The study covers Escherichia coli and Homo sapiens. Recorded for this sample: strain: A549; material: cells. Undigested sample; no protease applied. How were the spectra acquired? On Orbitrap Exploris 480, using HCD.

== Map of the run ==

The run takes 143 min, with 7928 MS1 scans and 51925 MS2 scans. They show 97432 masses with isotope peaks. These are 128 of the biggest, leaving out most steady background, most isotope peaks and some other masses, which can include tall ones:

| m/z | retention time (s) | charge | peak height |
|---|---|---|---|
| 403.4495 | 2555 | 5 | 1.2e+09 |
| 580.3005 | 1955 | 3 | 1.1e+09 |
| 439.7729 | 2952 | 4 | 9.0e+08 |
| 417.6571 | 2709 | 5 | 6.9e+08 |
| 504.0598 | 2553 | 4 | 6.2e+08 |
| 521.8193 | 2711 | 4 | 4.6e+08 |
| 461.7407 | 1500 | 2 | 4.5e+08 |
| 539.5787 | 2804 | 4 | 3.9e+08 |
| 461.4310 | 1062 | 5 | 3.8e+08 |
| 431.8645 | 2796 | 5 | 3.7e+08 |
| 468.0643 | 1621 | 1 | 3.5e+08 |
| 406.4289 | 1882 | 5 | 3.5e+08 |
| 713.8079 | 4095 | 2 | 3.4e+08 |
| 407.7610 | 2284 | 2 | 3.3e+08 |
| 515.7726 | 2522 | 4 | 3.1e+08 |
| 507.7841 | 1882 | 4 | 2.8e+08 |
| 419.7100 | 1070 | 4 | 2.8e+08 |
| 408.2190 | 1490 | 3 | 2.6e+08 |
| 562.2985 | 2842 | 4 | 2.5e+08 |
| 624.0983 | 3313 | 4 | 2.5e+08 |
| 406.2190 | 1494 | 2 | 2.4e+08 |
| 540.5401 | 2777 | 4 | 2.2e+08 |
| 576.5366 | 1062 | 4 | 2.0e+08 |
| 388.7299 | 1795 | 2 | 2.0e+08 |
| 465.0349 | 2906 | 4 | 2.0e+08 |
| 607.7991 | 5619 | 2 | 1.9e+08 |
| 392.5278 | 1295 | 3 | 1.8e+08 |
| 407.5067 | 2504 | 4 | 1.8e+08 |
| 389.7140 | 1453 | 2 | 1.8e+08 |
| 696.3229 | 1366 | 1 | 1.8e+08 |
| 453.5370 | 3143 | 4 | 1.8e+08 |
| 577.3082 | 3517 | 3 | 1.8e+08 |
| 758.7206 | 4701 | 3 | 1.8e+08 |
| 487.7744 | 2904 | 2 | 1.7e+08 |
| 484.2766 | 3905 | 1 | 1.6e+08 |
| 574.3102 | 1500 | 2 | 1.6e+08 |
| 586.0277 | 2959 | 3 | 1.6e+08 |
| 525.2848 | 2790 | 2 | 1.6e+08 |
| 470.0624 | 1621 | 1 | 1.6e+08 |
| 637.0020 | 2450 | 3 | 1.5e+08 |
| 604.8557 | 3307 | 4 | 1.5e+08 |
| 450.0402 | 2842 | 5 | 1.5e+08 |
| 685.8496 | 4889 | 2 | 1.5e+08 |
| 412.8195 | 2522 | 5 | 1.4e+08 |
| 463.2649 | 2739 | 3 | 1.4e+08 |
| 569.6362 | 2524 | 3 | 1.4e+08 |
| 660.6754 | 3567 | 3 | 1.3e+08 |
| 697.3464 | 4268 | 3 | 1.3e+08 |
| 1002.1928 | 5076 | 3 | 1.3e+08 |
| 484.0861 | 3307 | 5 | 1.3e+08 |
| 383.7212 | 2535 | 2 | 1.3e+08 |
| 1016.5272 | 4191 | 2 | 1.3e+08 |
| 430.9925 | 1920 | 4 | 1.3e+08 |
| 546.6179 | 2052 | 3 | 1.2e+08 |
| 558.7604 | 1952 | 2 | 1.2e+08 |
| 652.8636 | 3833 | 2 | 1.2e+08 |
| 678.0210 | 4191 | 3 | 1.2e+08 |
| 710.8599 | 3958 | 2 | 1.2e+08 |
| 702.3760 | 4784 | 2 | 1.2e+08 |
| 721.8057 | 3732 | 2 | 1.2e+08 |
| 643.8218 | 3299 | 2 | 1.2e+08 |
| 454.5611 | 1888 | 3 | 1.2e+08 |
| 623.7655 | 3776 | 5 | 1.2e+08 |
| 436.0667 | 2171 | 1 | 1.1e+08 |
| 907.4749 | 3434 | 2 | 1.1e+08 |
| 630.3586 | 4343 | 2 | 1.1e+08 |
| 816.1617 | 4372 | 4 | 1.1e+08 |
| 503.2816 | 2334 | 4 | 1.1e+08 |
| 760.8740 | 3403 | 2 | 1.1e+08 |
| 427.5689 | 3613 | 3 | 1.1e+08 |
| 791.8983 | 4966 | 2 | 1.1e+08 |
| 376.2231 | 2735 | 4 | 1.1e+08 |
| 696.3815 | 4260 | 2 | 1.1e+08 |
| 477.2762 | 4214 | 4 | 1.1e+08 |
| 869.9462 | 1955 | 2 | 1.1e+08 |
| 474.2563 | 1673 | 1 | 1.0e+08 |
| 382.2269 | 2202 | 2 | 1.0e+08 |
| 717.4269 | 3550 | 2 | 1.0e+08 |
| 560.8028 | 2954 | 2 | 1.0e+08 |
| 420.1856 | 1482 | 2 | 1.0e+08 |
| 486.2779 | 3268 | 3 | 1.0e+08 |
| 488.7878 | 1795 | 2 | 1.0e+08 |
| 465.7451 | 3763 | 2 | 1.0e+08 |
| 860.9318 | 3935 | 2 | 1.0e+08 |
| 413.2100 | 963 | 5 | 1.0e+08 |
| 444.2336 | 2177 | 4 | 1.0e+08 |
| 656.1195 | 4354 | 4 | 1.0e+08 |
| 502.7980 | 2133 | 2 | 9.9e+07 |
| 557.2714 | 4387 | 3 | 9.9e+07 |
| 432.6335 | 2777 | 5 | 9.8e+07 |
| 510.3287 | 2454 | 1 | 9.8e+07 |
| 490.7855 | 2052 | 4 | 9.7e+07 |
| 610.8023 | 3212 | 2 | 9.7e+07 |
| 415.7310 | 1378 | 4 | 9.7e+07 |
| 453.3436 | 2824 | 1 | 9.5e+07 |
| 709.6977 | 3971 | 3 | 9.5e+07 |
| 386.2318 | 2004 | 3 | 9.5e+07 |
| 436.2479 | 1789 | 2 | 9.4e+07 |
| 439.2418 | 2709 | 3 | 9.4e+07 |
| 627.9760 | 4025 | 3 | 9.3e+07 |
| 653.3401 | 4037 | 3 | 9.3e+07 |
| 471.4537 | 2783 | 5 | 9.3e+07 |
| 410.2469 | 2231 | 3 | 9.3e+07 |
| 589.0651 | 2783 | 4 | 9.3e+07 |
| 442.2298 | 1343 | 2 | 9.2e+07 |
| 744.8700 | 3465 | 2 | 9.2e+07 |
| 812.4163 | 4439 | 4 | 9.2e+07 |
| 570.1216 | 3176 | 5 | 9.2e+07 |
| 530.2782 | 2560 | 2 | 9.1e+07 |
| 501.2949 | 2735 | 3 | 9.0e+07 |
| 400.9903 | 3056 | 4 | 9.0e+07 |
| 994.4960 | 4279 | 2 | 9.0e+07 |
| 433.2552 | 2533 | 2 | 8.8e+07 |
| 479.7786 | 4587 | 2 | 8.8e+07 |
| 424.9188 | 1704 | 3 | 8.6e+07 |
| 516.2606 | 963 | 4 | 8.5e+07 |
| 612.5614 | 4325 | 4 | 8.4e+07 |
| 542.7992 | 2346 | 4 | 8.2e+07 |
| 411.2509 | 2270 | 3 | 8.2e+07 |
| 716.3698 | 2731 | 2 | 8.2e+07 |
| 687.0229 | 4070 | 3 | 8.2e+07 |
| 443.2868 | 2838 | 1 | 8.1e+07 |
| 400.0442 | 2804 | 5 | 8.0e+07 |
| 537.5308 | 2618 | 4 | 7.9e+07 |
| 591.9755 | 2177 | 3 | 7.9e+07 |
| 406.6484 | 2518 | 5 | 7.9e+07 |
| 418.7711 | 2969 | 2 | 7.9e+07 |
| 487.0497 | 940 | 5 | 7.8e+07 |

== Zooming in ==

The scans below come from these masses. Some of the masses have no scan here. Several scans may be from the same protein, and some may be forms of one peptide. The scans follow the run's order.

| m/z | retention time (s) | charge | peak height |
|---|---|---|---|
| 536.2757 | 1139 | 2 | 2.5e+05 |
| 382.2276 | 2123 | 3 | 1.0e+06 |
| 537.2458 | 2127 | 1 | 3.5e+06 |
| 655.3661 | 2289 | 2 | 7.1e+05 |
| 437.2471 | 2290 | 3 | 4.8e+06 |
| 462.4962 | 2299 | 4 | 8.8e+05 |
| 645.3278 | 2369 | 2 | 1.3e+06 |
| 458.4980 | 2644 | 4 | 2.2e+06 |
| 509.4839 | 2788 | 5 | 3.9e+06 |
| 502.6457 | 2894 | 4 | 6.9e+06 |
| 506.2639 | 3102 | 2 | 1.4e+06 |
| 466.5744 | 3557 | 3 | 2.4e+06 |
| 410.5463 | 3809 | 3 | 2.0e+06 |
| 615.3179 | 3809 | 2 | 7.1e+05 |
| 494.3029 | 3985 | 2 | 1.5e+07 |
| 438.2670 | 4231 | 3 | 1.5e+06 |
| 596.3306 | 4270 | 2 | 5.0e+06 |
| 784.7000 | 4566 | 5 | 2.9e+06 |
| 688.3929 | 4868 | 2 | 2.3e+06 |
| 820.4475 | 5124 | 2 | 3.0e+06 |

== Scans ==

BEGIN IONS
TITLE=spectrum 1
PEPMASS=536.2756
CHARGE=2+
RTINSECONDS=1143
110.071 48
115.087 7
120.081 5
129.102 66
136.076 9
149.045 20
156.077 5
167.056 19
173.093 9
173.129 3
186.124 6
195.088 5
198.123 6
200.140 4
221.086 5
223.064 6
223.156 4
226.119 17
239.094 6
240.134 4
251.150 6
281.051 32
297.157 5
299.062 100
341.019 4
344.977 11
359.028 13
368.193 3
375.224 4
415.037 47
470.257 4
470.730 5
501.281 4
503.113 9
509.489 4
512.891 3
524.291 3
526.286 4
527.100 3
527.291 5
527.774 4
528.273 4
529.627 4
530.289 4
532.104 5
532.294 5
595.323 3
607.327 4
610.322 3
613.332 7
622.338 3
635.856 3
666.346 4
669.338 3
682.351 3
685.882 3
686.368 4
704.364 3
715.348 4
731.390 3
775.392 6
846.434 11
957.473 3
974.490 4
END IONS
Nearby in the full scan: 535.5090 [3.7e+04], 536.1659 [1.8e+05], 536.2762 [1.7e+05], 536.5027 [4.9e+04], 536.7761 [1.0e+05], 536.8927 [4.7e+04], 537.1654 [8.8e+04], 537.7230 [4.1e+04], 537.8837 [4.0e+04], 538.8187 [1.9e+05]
Annotated peaks:
y3 +KDL: 375.224
y7: 704.364
y8 +A: 775.392
y9 +A: 846.434
y10 +Q: 974.490
b2 +PQ: 226.119
b3 +A: 297.157
b4 +A: 368.193
b10^2: 470.730
y10-NH3: 957.473
a2: 198.123
Shortlist:
1. PQAANGSAKDL: 0.90
Protein: Acyl-protein thioesterase 2 (LYPLA2, O95372)

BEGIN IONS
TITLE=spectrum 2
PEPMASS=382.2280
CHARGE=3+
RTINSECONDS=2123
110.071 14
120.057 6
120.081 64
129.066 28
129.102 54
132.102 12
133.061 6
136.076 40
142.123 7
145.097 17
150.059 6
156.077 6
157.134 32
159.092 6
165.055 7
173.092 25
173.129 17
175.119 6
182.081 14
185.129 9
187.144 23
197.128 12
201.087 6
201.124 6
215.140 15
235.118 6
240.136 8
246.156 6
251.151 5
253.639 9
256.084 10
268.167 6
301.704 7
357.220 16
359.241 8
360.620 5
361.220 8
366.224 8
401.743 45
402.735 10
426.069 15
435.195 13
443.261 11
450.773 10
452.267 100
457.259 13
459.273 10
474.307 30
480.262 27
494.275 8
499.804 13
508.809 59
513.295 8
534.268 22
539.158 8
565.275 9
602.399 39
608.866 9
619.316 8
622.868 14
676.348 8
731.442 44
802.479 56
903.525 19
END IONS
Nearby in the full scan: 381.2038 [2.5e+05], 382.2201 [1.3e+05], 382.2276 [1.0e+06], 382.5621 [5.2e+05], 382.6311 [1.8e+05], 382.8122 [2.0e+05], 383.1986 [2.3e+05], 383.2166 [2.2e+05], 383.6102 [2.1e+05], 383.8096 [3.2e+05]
Annotated peaks:
y3 +RSV: 361.220
y4 +L: 474.307
y5 +K: 602.399
y5^2: 301.704
y6 +E: 731.442
y6^2: 366.224
y7 +A: 802.479
y7^2: 401.743
y8 +T: 903.525
y8^2: 452.267
y9^2 +L: 508.809
b2 +GA: 129.066
y6-H2O^2: 357.220
y8-H2O^2: 443.261
y9-H2O^2: 499.804
internal TA-CO: 145.097
internal AL-CO: 157.134
internal TA: 173.092
internal AL: 185.129
internal LT-CO: 187.144
internal LT-H2O: 197.128
internal AE: 201.087
internal LT: 215.140
Shortlist:
1. GALTAEKLRSV: 0.99
Protein: Acyl-protein thioesterase 2 (LYPLA2, O95372)

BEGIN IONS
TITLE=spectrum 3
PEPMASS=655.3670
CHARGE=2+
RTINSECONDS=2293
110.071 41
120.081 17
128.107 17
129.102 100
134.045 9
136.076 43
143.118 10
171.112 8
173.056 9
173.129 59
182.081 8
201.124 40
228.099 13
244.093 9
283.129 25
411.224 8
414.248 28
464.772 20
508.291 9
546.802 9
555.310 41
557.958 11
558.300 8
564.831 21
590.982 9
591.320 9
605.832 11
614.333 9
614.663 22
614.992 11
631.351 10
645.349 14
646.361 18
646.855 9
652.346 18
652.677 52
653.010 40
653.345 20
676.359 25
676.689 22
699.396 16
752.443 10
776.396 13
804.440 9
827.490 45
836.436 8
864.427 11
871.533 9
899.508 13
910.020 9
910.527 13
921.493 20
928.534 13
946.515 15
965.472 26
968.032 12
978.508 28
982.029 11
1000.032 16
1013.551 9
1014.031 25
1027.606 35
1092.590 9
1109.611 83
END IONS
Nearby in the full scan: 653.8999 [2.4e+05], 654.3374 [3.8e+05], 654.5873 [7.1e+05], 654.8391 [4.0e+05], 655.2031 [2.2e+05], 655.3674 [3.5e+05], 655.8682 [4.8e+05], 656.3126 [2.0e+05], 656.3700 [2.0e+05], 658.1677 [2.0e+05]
Annotated peaks:
y1 +Y: 182.081
y2 +T: 283.129
y3 +K: 411.224
y9: 1109.611
y9^2: 555.310
y10^2 +T: 605.832
b2 +VT: 201.124
b7: 752.443
b8 +F: 899.508
b9 +K: 1027.606
b10^2 +T: 564.831
y9-NH3: 1092.590
b5-NH3: 508.291
a2: 173.129
precursor-H2O^2: 646.361
precursor-NH3^2: 646.855
internal PARVQF: 699.396
immonium F: 120.081
immonium Y: 136.076
Shortlist:
1. VTPARVQFKTY: 0.99
Protein: Acyl-protein thioesterase 2 (LYPLA2, O95372)

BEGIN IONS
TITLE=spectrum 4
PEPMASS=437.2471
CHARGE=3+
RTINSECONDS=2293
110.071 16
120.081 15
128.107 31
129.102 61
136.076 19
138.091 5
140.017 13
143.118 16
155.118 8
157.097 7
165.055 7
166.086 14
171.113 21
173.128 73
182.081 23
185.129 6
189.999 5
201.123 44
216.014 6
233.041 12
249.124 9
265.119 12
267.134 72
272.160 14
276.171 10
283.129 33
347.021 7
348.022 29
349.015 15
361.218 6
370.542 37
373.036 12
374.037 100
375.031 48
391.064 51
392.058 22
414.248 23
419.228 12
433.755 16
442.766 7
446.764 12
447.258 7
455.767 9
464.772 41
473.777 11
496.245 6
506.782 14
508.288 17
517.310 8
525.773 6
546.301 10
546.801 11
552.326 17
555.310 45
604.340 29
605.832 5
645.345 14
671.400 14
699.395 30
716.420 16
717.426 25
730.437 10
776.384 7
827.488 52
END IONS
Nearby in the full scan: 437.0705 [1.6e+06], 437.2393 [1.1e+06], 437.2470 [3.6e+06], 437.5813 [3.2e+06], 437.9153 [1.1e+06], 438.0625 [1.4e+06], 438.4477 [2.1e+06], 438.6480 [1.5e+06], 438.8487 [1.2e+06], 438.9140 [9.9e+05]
Same neutral mass as scan 3, in a different charge state and at about the same time. Recurring here: that scan's b2, y1, y2, y9^2 and y10^2.
Annotated peaks:
y1 +Y: 182.081
y2 +T: 283.129
y8^2: 506.782
y9^2 +P: 555.310
y9^3: 370.542
y10^2 +T: 605.832
b2 +VT: 201.123
y2-H2O: 265.119
y9-H2O^2: 546.301
y9-NH3^2: 546.801
b5-NH3: 508.288
a2: 173.128
internal PARVQ: 552.326
internal PARVQF: 699.395
immonium F: 120.081
immonium Y: 136.076
Shortlist:
1. VTPARVQFKTY: 0.99
Protein: Acyl-protein thioesterase 2 (LYPLA2, O95372)

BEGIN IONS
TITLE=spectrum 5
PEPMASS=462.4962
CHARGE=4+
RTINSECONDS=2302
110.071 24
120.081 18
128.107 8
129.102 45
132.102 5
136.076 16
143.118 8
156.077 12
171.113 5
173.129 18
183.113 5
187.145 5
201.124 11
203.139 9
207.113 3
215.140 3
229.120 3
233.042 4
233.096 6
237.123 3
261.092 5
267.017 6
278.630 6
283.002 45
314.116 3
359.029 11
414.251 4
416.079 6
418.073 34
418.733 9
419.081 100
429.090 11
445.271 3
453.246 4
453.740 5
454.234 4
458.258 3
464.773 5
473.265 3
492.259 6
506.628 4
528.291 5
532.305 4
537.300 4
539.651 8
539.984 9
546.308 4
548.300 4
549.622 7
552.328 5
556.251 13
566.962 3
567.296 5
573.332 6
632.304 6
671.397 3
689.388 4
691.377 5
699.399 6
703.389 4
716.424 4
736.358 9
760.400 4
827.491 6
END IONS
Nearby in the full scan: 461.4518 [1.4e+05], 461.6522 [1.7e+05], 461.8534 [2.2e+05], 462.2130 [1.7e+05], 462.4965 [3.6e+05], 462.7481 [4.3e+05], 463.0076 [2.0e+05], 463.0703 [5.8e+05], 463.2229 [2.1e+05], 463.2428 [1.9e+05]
Annotated peaks:
y1 +H: 156.077
y5: 556.251
y5^2: 278.630
y14^3: 549.622
b2 +VT: 201.124
y5-CH4SO: 492.259
b2-H2O: 183.113
a2: 173.129
internal PARVQ: 552.328
internal PARVQF: 699.399
immonium H: 110.071
immonium F: 120.081
immonium Y: 136.076
Shortlist:
1. VTPARVQFKTYPGVM(ox)H: 0.60
Protein: Acyl-protein thioesterase 2 (LYPLA2, O95372), if the peptide is right

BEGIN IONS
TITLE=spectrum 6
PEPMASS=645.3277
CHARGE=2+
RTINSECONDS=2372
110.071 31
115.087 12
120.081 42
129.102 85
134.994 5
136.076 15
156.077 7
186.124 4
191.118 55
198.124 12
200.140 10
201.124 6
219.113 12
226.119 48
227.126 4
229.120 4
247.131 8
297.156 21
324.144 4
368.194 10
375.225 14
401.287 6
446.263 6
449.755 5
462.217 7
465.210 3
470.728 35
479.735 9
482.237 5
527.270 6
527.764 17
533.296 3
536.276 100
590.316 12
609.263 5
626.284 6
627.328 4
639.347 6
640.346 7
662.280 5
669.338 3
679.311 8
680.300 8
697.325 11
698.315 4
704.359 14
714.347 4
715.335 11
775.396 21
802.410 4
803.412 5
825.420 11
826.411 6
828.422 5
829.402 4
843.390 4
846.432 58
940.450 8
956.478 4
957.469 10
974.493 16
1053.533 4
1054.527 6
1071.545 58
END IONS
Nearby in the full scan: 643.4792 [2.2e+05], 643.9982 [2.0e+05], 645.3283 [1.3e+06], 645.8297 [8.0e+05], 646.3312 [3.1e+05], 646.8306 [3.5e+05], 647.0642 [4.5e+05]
Against scan 1, the neutral mass is about 218.10 Da heavier. Shared peaks include that scan's y3, y7, y8, y9 and y10.
Annotated peaks:
y2 +DL: 247.131
y3 +K: 375.225
y4 +A: 446.263
y5 +S: 533.296
y6 +G: 590.316
y7 +N: 704.359
y8 +A: 775.396
y9 +A: 846.432
y10 +Q: 974.493
y11 +P: 1071.545
y11^2: 536.276
b2 +AF: 219.113
y2-H2O: 229.120
y9-H2O: 828.422
y9-NH3: 829.402
y10-H2O: 956.478
y10-NH3: 957.469
y11-H2O: 1053.533
y11-NH3: 1054.527
y11-H2O^2: 527.270
y11-NH3^2: 527.764
a2: 191.118
internal PQ-CO: 198.124
internal AK: 200.140
internal PQ: 226.119
internal PQA: 297.156
internal PQAA: 368.194
internal PQAAN: 482.237
immonium F: 120.081
Shortlist:
1. AFPQAANGSAKDL: 0.99
Protein: Acyl-protein thioesterase 2 (LYPLA2, O95372)

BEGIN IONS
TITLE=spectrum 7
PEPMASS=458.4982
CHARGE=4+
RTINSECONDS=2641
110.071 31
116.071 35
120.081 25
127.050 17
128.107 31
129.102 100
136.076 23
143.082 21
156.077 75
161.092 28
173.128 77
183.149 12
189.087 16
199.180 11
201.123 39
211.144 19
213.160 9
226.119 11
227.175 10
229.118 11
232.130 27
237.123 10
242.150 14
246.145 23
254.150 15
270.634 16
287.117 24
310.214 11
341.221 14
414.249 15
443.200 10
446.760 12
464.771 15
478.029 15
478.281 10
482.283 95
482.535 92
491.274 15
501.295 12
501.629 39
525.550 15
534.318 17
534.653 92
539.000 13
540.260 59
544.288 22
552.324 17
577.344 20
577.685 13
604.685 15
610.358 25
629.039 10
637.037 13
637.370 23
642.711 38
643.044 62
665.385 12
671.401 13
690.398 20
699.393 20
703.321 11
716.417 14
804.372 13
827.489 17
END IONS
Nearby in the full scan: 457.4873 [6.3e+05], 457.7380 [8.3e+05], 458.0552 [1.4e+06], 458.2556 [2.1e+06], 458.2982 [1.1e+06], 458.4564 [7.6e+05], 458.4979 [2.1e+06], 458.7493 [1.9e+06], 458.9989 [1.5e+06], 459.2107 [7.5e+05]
Against scan 4, this peptide measures about 521.24 Da heavier. Recurring here: scan 4's b2. Moved by the same mass, divided by the ion's charge: scan 4's y1 to 703.321 (y6 here), y2 to 804.372 (y7 here), y9^3 to 544.288 (y14^3 here).
Annotated peaks:
y1 +H: 156.077
y2 +M: 287.117
y5 +PGV: 540.260
y5^2: 270.634
y6 +Y: 703.321
y7 +T: 804.372
y14^3: 544.288
b2 +VT: 201.123
a2: 173.128
internal PGV: 254.150
internal PARVQ: 552.324
internal PARVQF: 699.393
immonium H: 110.071
immonium F: 120.081
immonium Y: 136.076
Shortlist:
1. VTPARVQFKTYPGVMH: 0.90
Protein: Acyl-protein thioesterase 2 (LYPLA2, O95372)

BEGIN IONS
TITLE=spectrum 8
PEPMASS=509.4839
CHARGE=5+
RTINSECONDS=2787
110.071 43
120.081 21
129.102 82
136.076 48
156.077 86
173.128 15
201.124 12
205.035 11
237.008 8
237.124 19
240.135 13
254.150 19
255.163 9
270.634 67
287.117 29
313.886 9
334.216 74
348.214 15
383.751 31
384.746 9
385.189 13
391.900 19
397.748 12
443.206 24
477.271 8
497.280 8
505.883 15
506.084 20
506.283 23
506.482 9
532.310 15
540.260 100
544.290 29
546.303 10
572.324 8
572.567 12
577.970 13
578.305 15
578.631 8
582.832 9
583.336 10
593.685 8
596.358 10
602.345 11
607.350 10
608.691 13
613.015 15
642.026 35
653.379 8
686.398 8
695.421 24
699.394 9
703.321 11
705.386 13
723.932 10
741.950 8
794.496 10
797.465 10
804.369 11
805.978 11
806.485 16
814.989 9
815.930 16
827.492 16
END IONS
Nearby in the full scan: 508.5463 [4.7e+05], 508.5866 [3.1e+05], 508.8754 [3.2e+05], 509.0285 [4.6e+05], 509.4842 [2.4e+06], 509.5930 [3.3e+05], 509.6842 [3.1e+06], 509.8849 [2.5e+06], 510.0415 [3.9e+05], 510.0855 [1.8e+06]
Relative to scan 7, this peptide measures about 712.42 Da heavier. Shared peaks include scan 7's y1, y2, y5, y5^2, y6, y7 and y14^3.
Annotated peaks:
y1 +H: 156.077
y2 +M: 287.117
y4 +GV: 443.206
y5 +P: 540.260
y5^2: 270.634
y6 +Y: 703.321
y7 +T: 804.369
y14^2: 815.930
y14^3: 544.290
y15^3 +T: 577.970
b2-H2O: 240.135
b4-H2O^2: 255.163
b5-H2O: 596.358
b6-H2O: 695.421
b6-H2O^2: 348.214
b7-H2O: 794.496
b7-H2O^2: 397.748
b13-H2O^2: 723.932
b14-H2O^2: 797.465
precursor-H2O^5: 505.883
precursor-NH3^5: 506.084
internal VT-CO: 173.128
internal VT: 201.124
internal PGV: 254.150
internal PGVM: 385.189
internal PARVQF: 699.394
immonium H: 110.071
immonium F: 120.081
immonium Y: 136.076
precursor-NH3^5 iso1: 506.283
precursor-NH3^5 iso2: 506.482
y15^3 iso1: 578.305
Shortlist:
1. EKLRSVVTPARVQFKTYPGVMH: 0.90
Protein: Acyl-protein thioesterase 2 (LYPLA2, O95372)

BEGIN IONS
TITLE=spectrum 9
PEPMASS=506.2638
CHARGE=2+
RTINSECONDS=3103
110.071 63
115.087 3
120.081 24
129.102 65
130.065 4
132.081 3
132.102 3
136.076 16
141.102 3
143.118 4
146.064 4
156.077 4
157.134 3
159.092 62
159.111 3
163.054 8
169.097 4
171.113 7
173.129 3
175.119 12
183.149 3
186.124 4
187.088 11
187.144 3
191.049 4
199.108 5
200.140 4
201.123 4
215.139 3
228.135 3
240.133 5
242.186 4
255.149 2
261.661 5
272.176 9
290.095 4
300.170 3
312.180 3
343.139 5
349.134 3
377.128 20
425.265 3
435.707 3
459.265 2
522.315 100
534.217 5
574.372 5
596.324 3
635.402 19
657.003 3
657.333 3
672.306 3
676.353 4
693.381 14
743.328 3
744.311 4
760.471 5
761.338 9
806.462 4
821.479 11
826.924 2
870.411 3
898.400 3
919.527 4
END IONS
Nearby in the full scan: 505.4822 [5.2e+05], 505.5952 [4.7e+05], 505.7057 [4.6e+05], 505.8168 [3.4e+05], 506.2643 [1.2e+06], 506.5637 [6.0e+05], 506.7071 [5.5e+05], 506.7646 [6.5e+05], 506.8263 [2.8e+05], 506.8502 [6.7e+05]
Annotated peaks:
y1 +R: 175.119
y2 +H: 312.180
y3 +L: 425.265
y4 +P: 522.315
y4^2: 261.661
y5 +L: 635.402
y6 +W: 821.479
b2 +SC: 191.049
b3 +W: 377.128
a2: 163.054
a3: 349.134
internal WL-CO: 272.176
internal CW: 290.095
internal WL: 300.170
immonium H: 110.071
immonium W: 159.092
Shortlist:
1. SCWLPLHR: 0.99
Protein: Acyl-protein thioesterase 2 (LYPLA2, O95372)

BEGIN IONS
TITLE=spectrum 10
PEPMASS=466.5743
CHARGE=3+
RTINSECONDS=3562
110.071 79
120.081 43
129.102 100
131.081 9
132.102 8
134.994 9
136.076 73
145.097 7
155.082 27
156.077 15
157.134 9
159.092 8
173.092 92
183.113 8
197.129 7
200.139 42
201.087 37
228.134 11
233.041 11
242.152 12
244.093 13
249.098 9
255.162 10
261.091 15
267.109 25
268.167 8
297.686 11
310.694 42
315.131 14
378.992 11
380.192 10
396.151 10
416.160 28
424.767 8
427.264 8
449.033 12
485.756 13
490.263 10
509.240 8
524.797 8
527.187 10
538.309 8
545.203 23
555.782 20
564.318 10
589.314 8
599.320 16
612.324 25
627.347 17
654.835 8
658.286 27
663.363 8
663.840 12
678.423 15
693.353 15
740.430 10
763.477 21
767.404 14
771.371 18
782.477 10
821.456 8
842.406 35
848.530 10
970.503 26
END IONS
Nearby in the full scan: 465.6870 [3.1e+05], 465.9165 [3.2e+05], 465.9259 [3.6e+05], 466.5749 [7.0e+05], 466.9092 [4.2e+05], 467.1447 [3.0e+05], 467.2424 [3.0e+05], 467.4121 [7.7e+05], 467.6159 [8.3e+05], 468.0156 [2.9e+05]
Annotated peaks:
y3 +HEM: 416.160
y4 +E: 545.203
y5 +I: 658.286
y6 +L: 771.371
y7 +A: 842.406
y8 +K: 970.503
y8^2: 485.756
y10^2 +NI: 599.320
y11^2 +E: 663.840
b2 +AE: 201.087
b3 +N: 315.131
b6 +IKA: 627.347
b7 +L: 740.430
b8^2 +I: 427.264
y2-H2O: 261.091
y4-H2O: 527.187
y11-H2O^2: 654.835
a2: 173.092
internal IEH: 380.192
internal EHE: 396.151
internal IEHE: 509.240
immonium H: 110.071
Shortlist:
1. AENIKALIEHEM: 0.99
Protein: Acyl-protein thioesterase 2 (LYPLA2, O95372)

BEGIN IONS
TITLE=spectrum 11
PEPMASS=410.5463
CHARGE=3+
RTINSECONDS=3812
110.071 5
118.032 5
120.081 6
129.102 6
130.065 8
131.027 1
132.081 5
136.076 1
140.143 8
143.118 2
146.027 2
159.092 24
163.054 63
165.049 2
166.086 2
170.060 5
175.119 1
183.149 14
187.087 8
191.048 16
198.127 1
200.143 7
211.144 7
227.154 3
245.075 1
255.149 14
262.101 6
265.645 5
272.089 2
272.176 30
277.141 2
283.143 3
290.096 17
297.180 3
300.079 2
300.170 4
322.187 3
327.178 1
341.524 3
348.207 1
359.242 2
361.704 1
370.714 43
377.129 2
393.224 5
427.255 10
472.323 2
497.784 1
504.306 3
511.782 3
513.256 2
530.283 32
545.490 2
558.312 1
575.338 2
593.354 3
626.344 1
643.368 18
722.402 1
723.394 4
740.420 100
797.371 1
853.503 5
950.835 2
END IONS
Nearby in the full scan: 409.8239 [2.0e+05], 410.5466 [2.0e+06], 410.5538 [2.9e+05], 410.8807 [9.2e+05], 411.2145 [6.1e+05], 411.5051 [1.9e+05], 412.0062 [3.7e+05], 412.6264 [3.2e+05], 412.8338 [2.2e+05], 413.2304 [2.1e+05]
Relative to scan 9, this peptide measures about 218.10 Da heavier. Shared peaks include that scan's b2 and b3. Shifted by that mass, divided by the ion's charge: that scan's y1 to 393.224 (y3 here), y2 to 530.283 (y4 here), y3 to 643.368 (y5 here), y4 to 740.420 (y6 here), y4^2 to 370.714 (y6^2 here).
Annotated peaks:
y1 +F: 166.086
y3 +RA: 393.224
y4 +H: 530.283
y4^2: 265.645
y5 +L: 643.368
y5^2: 322.187
y6 +P: 740.420
y6^2: 370.714
y7 +L: 853.503
y7^2: 427.255
b2 +SC: 191.048
b3 +W: 377.129
y4-NH3: 513.256
y5-NH3: 626.344
y6-NH3: 723.394
y8-NH3^2: 511.782
a2: 163.054
internal LP-CO: 183.149
internal LP: 211.144
internal CW-CO: 262.101
internal WL-CO: 272.176
internal CW: 290.096
internal WL: 300.170
internal PLHR: 504.306
internal PLHRA: 575.338
immonium H: 110.071
immonium F: 120.081
immonium W: 159.092
Shortlist:
1. SCWLPLHRAF: 0.99
Protein: Acyl-protein thioesterase 2 (LYPLA2, O95372)

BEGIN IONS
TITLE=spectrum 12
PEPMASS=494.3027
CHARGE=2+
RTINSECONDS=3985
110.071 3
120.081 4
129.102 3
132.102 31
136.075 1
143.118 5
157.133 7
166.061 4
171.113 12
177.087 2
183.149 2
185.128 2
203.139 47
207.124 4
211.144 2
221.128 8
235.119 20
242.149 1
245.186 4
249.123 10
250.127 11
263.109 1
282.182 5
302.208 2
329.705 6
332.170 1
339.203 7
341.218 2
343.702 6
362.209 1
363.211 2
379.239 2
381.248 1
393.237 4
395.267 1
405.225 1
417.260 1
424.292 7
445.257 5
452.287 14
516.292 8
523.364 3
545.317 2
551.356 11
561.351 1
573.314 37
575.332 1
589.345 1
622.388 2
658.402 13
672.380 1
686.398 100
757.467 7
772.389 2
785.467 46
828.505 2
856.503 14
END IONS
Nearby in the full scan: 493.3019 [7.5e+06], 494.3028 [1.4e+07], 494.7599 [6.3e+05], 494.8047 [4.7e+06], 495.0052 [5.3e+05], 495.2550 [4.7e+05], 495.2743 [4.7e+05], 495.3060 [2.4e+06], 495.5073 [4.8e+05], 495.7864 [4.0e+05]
Annotated peaks:
y1 +L: 132.102
y2 +A: 203.139
y3 +V: 302.208
b2 +PH: 235.119
b3 +P: 332.170
b4 +L: 445.257
b5 +A: 516.292
b6 +G: 573.314
b7 +I: 686.398
b7^2: 343.702
b8 +V: 785.467
b8^2: 393.237
b9 +A: 856.503
y2-H2O: 185.128
a2: 207.124
a4: 417.260
a6: 545.317
a7: 658.402
a8: 757.467
a9: 828.505
internal GI-CO: 143.118
internal GI: 171.113
internal PL-CO: 183.149
internal PL: 211.144
internal LAG: 242.149
internal PLA: 282.182
internal PLAG: 339.203
internal AGIV: 341.218
internal PLAGI: 452.287
internal PLAGIV: 551.356
immonium H: 110.071
Shortlist:
1. PHPLAGIVAL: 0.99
Protein: Acyl-protein thioesterase 2 (LYPLA2, O95372)

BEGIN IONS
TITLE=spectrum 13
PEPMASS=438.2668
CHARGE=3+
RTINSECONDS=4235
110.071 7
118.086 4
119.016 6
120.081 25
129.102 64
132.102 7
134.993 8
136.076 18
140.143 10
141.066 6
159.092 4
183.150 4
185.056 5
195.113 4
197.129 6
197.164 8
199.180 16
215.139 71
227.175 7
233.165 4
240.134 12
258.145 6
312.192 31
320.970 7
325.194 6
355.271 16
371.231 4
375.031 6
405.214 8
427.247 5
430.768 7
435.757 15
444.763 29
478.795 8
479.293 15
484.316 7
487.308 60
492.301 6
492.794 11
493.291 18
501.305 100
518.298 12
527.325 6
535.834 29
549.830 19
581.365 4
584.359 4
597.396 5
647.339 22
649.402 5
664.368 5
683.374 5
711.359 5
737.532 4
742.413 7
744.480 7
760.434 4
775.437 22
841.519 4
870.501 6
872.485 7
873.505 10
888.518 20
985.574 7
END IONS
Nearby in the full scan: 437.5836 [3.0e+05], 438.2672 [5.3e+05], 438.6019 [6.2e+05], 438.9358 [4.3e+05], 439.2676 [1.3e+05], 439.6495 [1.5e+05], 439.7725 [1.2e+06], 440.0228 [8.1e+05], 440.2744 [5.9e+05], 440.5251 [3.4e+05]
Annotated peaks:
y1 +V: 118.086
y2 +P: 215.139
y3 +P: 312.192
b2 +KE: 258.145
b3 +F: 405.214
b4 +L: 518.298
b5 +E: 647.339
b6 +K: 775.437
b7 +L: 888.518
b7^2: 444.763
b8^2 +L: 501.305
b9^2 +P: 549.830
y2-H2O: 197.129
b2-H2O: 240.134
b7-H2O: 870.501
b7-H2O^2: 435.757
b8-H2O^2: 492.301
b8-NH3^2: 492.794
internal PP: 195.113
internal LL-CO: 199.180
internal LL: 227.175
internal KLL: 355.271
internal LEK: 371.231
internal LEKL: 484.316
immonium F: 120.081
Shortlist:
1. KEFLEKLLPPV: 0.99
Protein: Acyl-protein thioesterase 2 (LYPLA2, O95372)

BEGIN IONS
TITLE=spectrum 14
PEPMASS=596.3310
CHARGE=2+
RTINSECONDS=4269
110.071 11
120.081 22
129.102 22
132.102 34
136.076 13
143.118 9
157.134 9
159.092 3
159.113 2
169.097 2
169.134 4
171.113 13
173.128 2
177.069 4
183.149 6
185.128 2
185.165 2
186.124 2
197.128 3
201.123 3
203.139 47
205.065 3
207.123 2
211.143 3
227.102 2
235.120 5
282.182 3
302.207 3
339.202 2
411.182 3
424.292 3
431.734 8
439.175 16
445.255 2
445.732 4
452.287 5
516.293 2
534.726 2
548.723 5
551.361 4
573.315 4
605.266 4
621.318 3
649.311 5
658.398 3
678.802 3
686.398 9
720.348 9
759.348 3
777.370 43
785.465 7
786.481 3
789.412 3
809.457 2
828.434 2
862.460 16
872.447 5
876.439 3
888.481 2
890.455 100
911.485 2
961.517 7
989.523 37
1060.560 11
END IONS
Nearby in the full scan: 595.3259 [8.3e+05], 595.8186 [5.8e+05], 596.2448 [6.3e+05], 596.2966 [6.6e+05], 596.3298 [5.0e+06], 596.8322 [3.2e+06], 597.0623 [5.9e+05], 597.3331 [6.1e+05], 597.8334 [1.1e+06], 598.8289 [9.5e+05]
Relative to scan 12, this peptide measures about 204.06 Da heavier. Shared peaks include scan 12's y1, y2 and y3. Moved by the same mass: that scan's b2 to 439.175 (b4 here), b4 to 649.311 (b6 here), b5 to 720.348 (b7 here), b6 to 777.370 (b8 here), b7 to 890.455 (b9 here).
Annotated peaks:
y1 +L: 132.102
y2 +A: 203.139
y3 +V: 302.207
b2 +TC: 205.065
b4 +PH: 439.175
b6 +PL: 649.311
b7 +A: 720.348
b8 +G: 777.370
b9 +I: 890.455
b9^2: 445.732
b10 +V: 989.523
b11 +A: 1060.560
y2-H2O: 185.128
b9-H2O: 872.447
a2: 177.069
a4: 411.182
a6: 621.318
a9: 862.460
internal GI-CO: 143.118
internal GI: 171.113
internal PL-CO: 183.149
internal PH-CO: 207.123
internal PL: 211.143
internal PH: 235.120
internal PLA: 282.182
internal PLAG: 339.202
internal PHPL: 445.255
internal PLAGI: 452.287
internal PHPLA: 516.293
internal PHPLAG: 573.315
immonium H: 110.071
Shortlist:
1. TCPHPLAGIVAL: 0.99
Protein: Acyl-protein thioesterase 2 (LYPLA2, O95372)

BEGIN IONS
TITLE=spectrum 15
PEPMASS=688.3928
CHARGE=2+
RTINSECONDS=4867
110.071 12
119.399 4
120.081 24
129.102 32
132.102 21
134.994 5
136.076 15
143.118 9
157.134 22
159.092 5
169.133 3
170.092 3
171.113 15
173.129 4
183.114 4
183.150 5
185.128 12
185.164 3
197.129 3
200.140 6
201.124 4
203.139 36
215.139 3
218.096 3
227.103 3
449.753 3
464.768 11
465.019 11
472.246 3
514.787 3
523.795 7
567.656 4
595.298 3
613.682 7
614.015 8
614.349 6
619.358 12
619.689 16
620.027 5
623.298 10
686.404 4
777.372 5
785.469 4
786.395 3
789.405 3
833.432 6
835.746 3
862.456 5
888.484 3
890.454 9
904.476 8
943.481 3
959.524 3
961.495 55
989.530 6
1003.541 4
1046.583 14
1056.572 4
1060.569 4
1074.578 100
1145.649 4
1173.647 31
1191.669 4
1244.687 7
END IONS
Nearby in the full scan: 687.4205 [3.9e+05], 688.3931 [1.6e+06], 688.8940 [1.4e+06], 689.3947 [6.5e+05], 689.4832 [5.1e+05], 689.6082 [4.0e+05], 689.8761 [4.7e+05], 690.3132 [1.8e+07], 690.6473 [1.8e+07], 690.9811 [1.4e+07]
Compared with scan 14, the neutral mass is about 184.12 Da heavier. The peaks in common include that scan's y1 and y2. Shifted by that mass: scan 14's b4 to 623.298 (b6 here), b6 to 833.432 (b8 here), b7 to 904.476 (b9 here), b8 to 961.495 (b10 here), b9 to 1074.578 (b11 here).
Annotated peaks:
y1 +L: 132.102
y2 +A: 203.139
b2 +AL: 185.128
b6: 623.298
b8 +PL: 833.432
b9 +A: 904.476
b10 +G: 961.495
b11 +I: 1074.578
b12 +V: 1173.647
b13 +A: 1244.687
b10-H2O: 943.481
b10-H2O^2: 472.246
b11-H2O: 1056.572
a2: 157.134
a11: 1046.583
a12: 1145.649
internal GI-CO: 143.118
internal GI: 171.113
internal LT-H2O: 197.129
internal LT: 215.139
immonium H: 110.071
Shortlist:
1. ALTCPHPLAGIVAL: 0.99
Protein: Acyl-protein thioesterase 2 (LYPLA2, O95372)

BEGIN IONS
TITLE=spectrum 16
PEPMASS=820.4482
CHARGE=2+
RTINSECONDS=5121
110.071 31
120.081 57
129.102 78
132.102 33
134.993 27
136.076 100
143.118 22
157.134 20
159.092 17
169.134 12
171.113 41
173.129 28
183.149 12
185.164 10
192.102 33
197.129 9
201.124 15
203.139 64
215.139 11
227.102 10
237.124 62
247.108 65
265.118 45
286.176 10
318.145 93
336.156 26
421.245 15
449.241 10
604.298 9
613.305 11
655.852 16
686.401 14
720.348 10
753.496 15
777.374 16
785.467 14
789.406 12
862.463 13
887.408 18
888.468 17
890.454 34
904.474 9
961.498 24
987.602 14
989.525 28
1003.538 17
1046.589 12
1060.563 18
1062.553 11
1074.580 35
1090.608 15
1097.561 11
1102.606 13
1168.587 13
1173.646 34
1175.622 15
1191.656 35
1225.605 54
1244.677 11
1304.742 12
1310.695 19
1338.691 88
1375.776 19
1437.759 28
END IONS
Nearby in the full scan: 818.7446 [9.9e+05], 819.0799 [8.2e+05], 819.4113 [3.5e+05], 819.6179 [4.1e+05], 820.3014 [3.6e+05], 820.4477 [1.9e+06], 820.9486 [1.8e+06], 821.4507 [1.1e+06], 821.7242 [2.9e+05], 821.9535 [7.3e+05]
Relative to scan 15, this peptide measures about 264.11 Da heavier. Recurring here: scan 15's y1 and y2. Moved by the same mass: scan 15's b2 to 449.241 (b4 here), b6 to 887.408 (b8 here), b9 to 1168.587 (b11 here), b10 to 1225.605 (b12 here), b11 to 1338.691 (b13 here).
Annotated peaks:
y1 +L: 132.102
y2 +A: 203.139
y8: 753.496
y10 +PH: 987.602
y11 +C: 1090.608
y12 +T: 1191.656
y13 +L: 1304.742
y14 +A: 1375.776
b2 +YT: 265.118
b3 +A: 336.156
b4 +L: 449.241
b8: 887.408
b11 +PLA: 1168.587
b12 +G: 1225.605
b12^2: 613.305
b13 +I: 1338.691
b14 +V: 1437.759
y12-H2O: 1173.646
b2-H2O: 247.108
b3-H2O: 318.145
b12-H2O^2: 604.298
a2: 237.124
a4: 421.245
a13: 1310.695
internal GI-CO: 143.118
internal GI: 171.113
internal LT-H2O: 197.129
internal LT: 215.139
internal TAL: 286.176
immonium H: 110.071
immonium Y: 136.076
Shortlist:
1. YTALTCPHPLAGIVAL: 0.99
Protein: Acyl-protein thioesterase 2 (LYPLA2, O95372)

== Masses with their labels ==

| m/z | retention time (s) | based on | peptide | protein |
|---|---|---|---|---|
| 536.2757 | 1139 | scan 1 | PQAANGSAKDL | LYPLA2 |
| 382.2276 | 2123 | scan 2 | GALTAEKLRSV | LYPLA2 |
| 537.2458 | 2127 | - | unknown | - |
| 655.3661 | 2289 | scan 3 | VTPARVQFKTY | LYPLA2 |
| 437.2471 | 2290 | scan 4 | VTPARVQFKTY | LYPLA2 |
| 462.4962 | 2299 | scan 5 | VTPARVQFKTYPGVM(ox)H (uncertain) | LYPLA2, if the peptide is right |
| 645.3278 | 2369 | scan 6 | AFPQAANGSAKDL | LYPLA2 |
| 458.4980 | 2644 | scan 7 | VTPARVQFKTYPGVMH | LYPLA2 |
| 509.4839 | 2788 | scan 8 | EKLRSVVTPARVQFKTYPGVMH | LYPLA2 |
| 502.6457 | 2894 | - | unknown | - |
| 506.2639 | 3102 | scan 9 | SCWLPLHR | LYPLA2 |
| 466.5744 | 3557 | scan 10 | AENIKALIEHEM | LYPLA2 |
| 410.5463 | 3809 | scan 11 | SCWLPLHRAF | LYPLA2 |
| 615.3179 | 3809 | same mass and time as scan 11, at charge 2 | SCWLPLHRAF | LYPLA2 |
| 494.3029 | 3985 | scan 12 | PHPLAGIVAL | LYPLA2 |
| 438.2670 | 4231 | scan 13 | KEFLEKLLPPV | LYPLA2 |
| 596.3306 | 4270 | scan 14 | TCPHPLAGIVAL | LYPLA2 |
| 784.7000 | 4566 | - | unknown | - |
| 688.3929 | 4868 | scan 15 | ALTCPHPLAGIVAL | LYPLA2 |
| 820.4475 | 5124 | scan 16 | YTALTCPHPLAGIVAL | LYPLA2 |

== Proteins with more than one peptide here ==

- Scans 1, 2, 3, 4, 6, 7, 8, 9, 10, 11, 12, 13, 14, 15 and 16: 14 peptides of Acyl-protein thioesterase 2 (LYPLA2, O95372). These scans cover residues 96-107, 130-166, 184-210 and 221-231 of its 231 residues. Scan 5 may belong here too.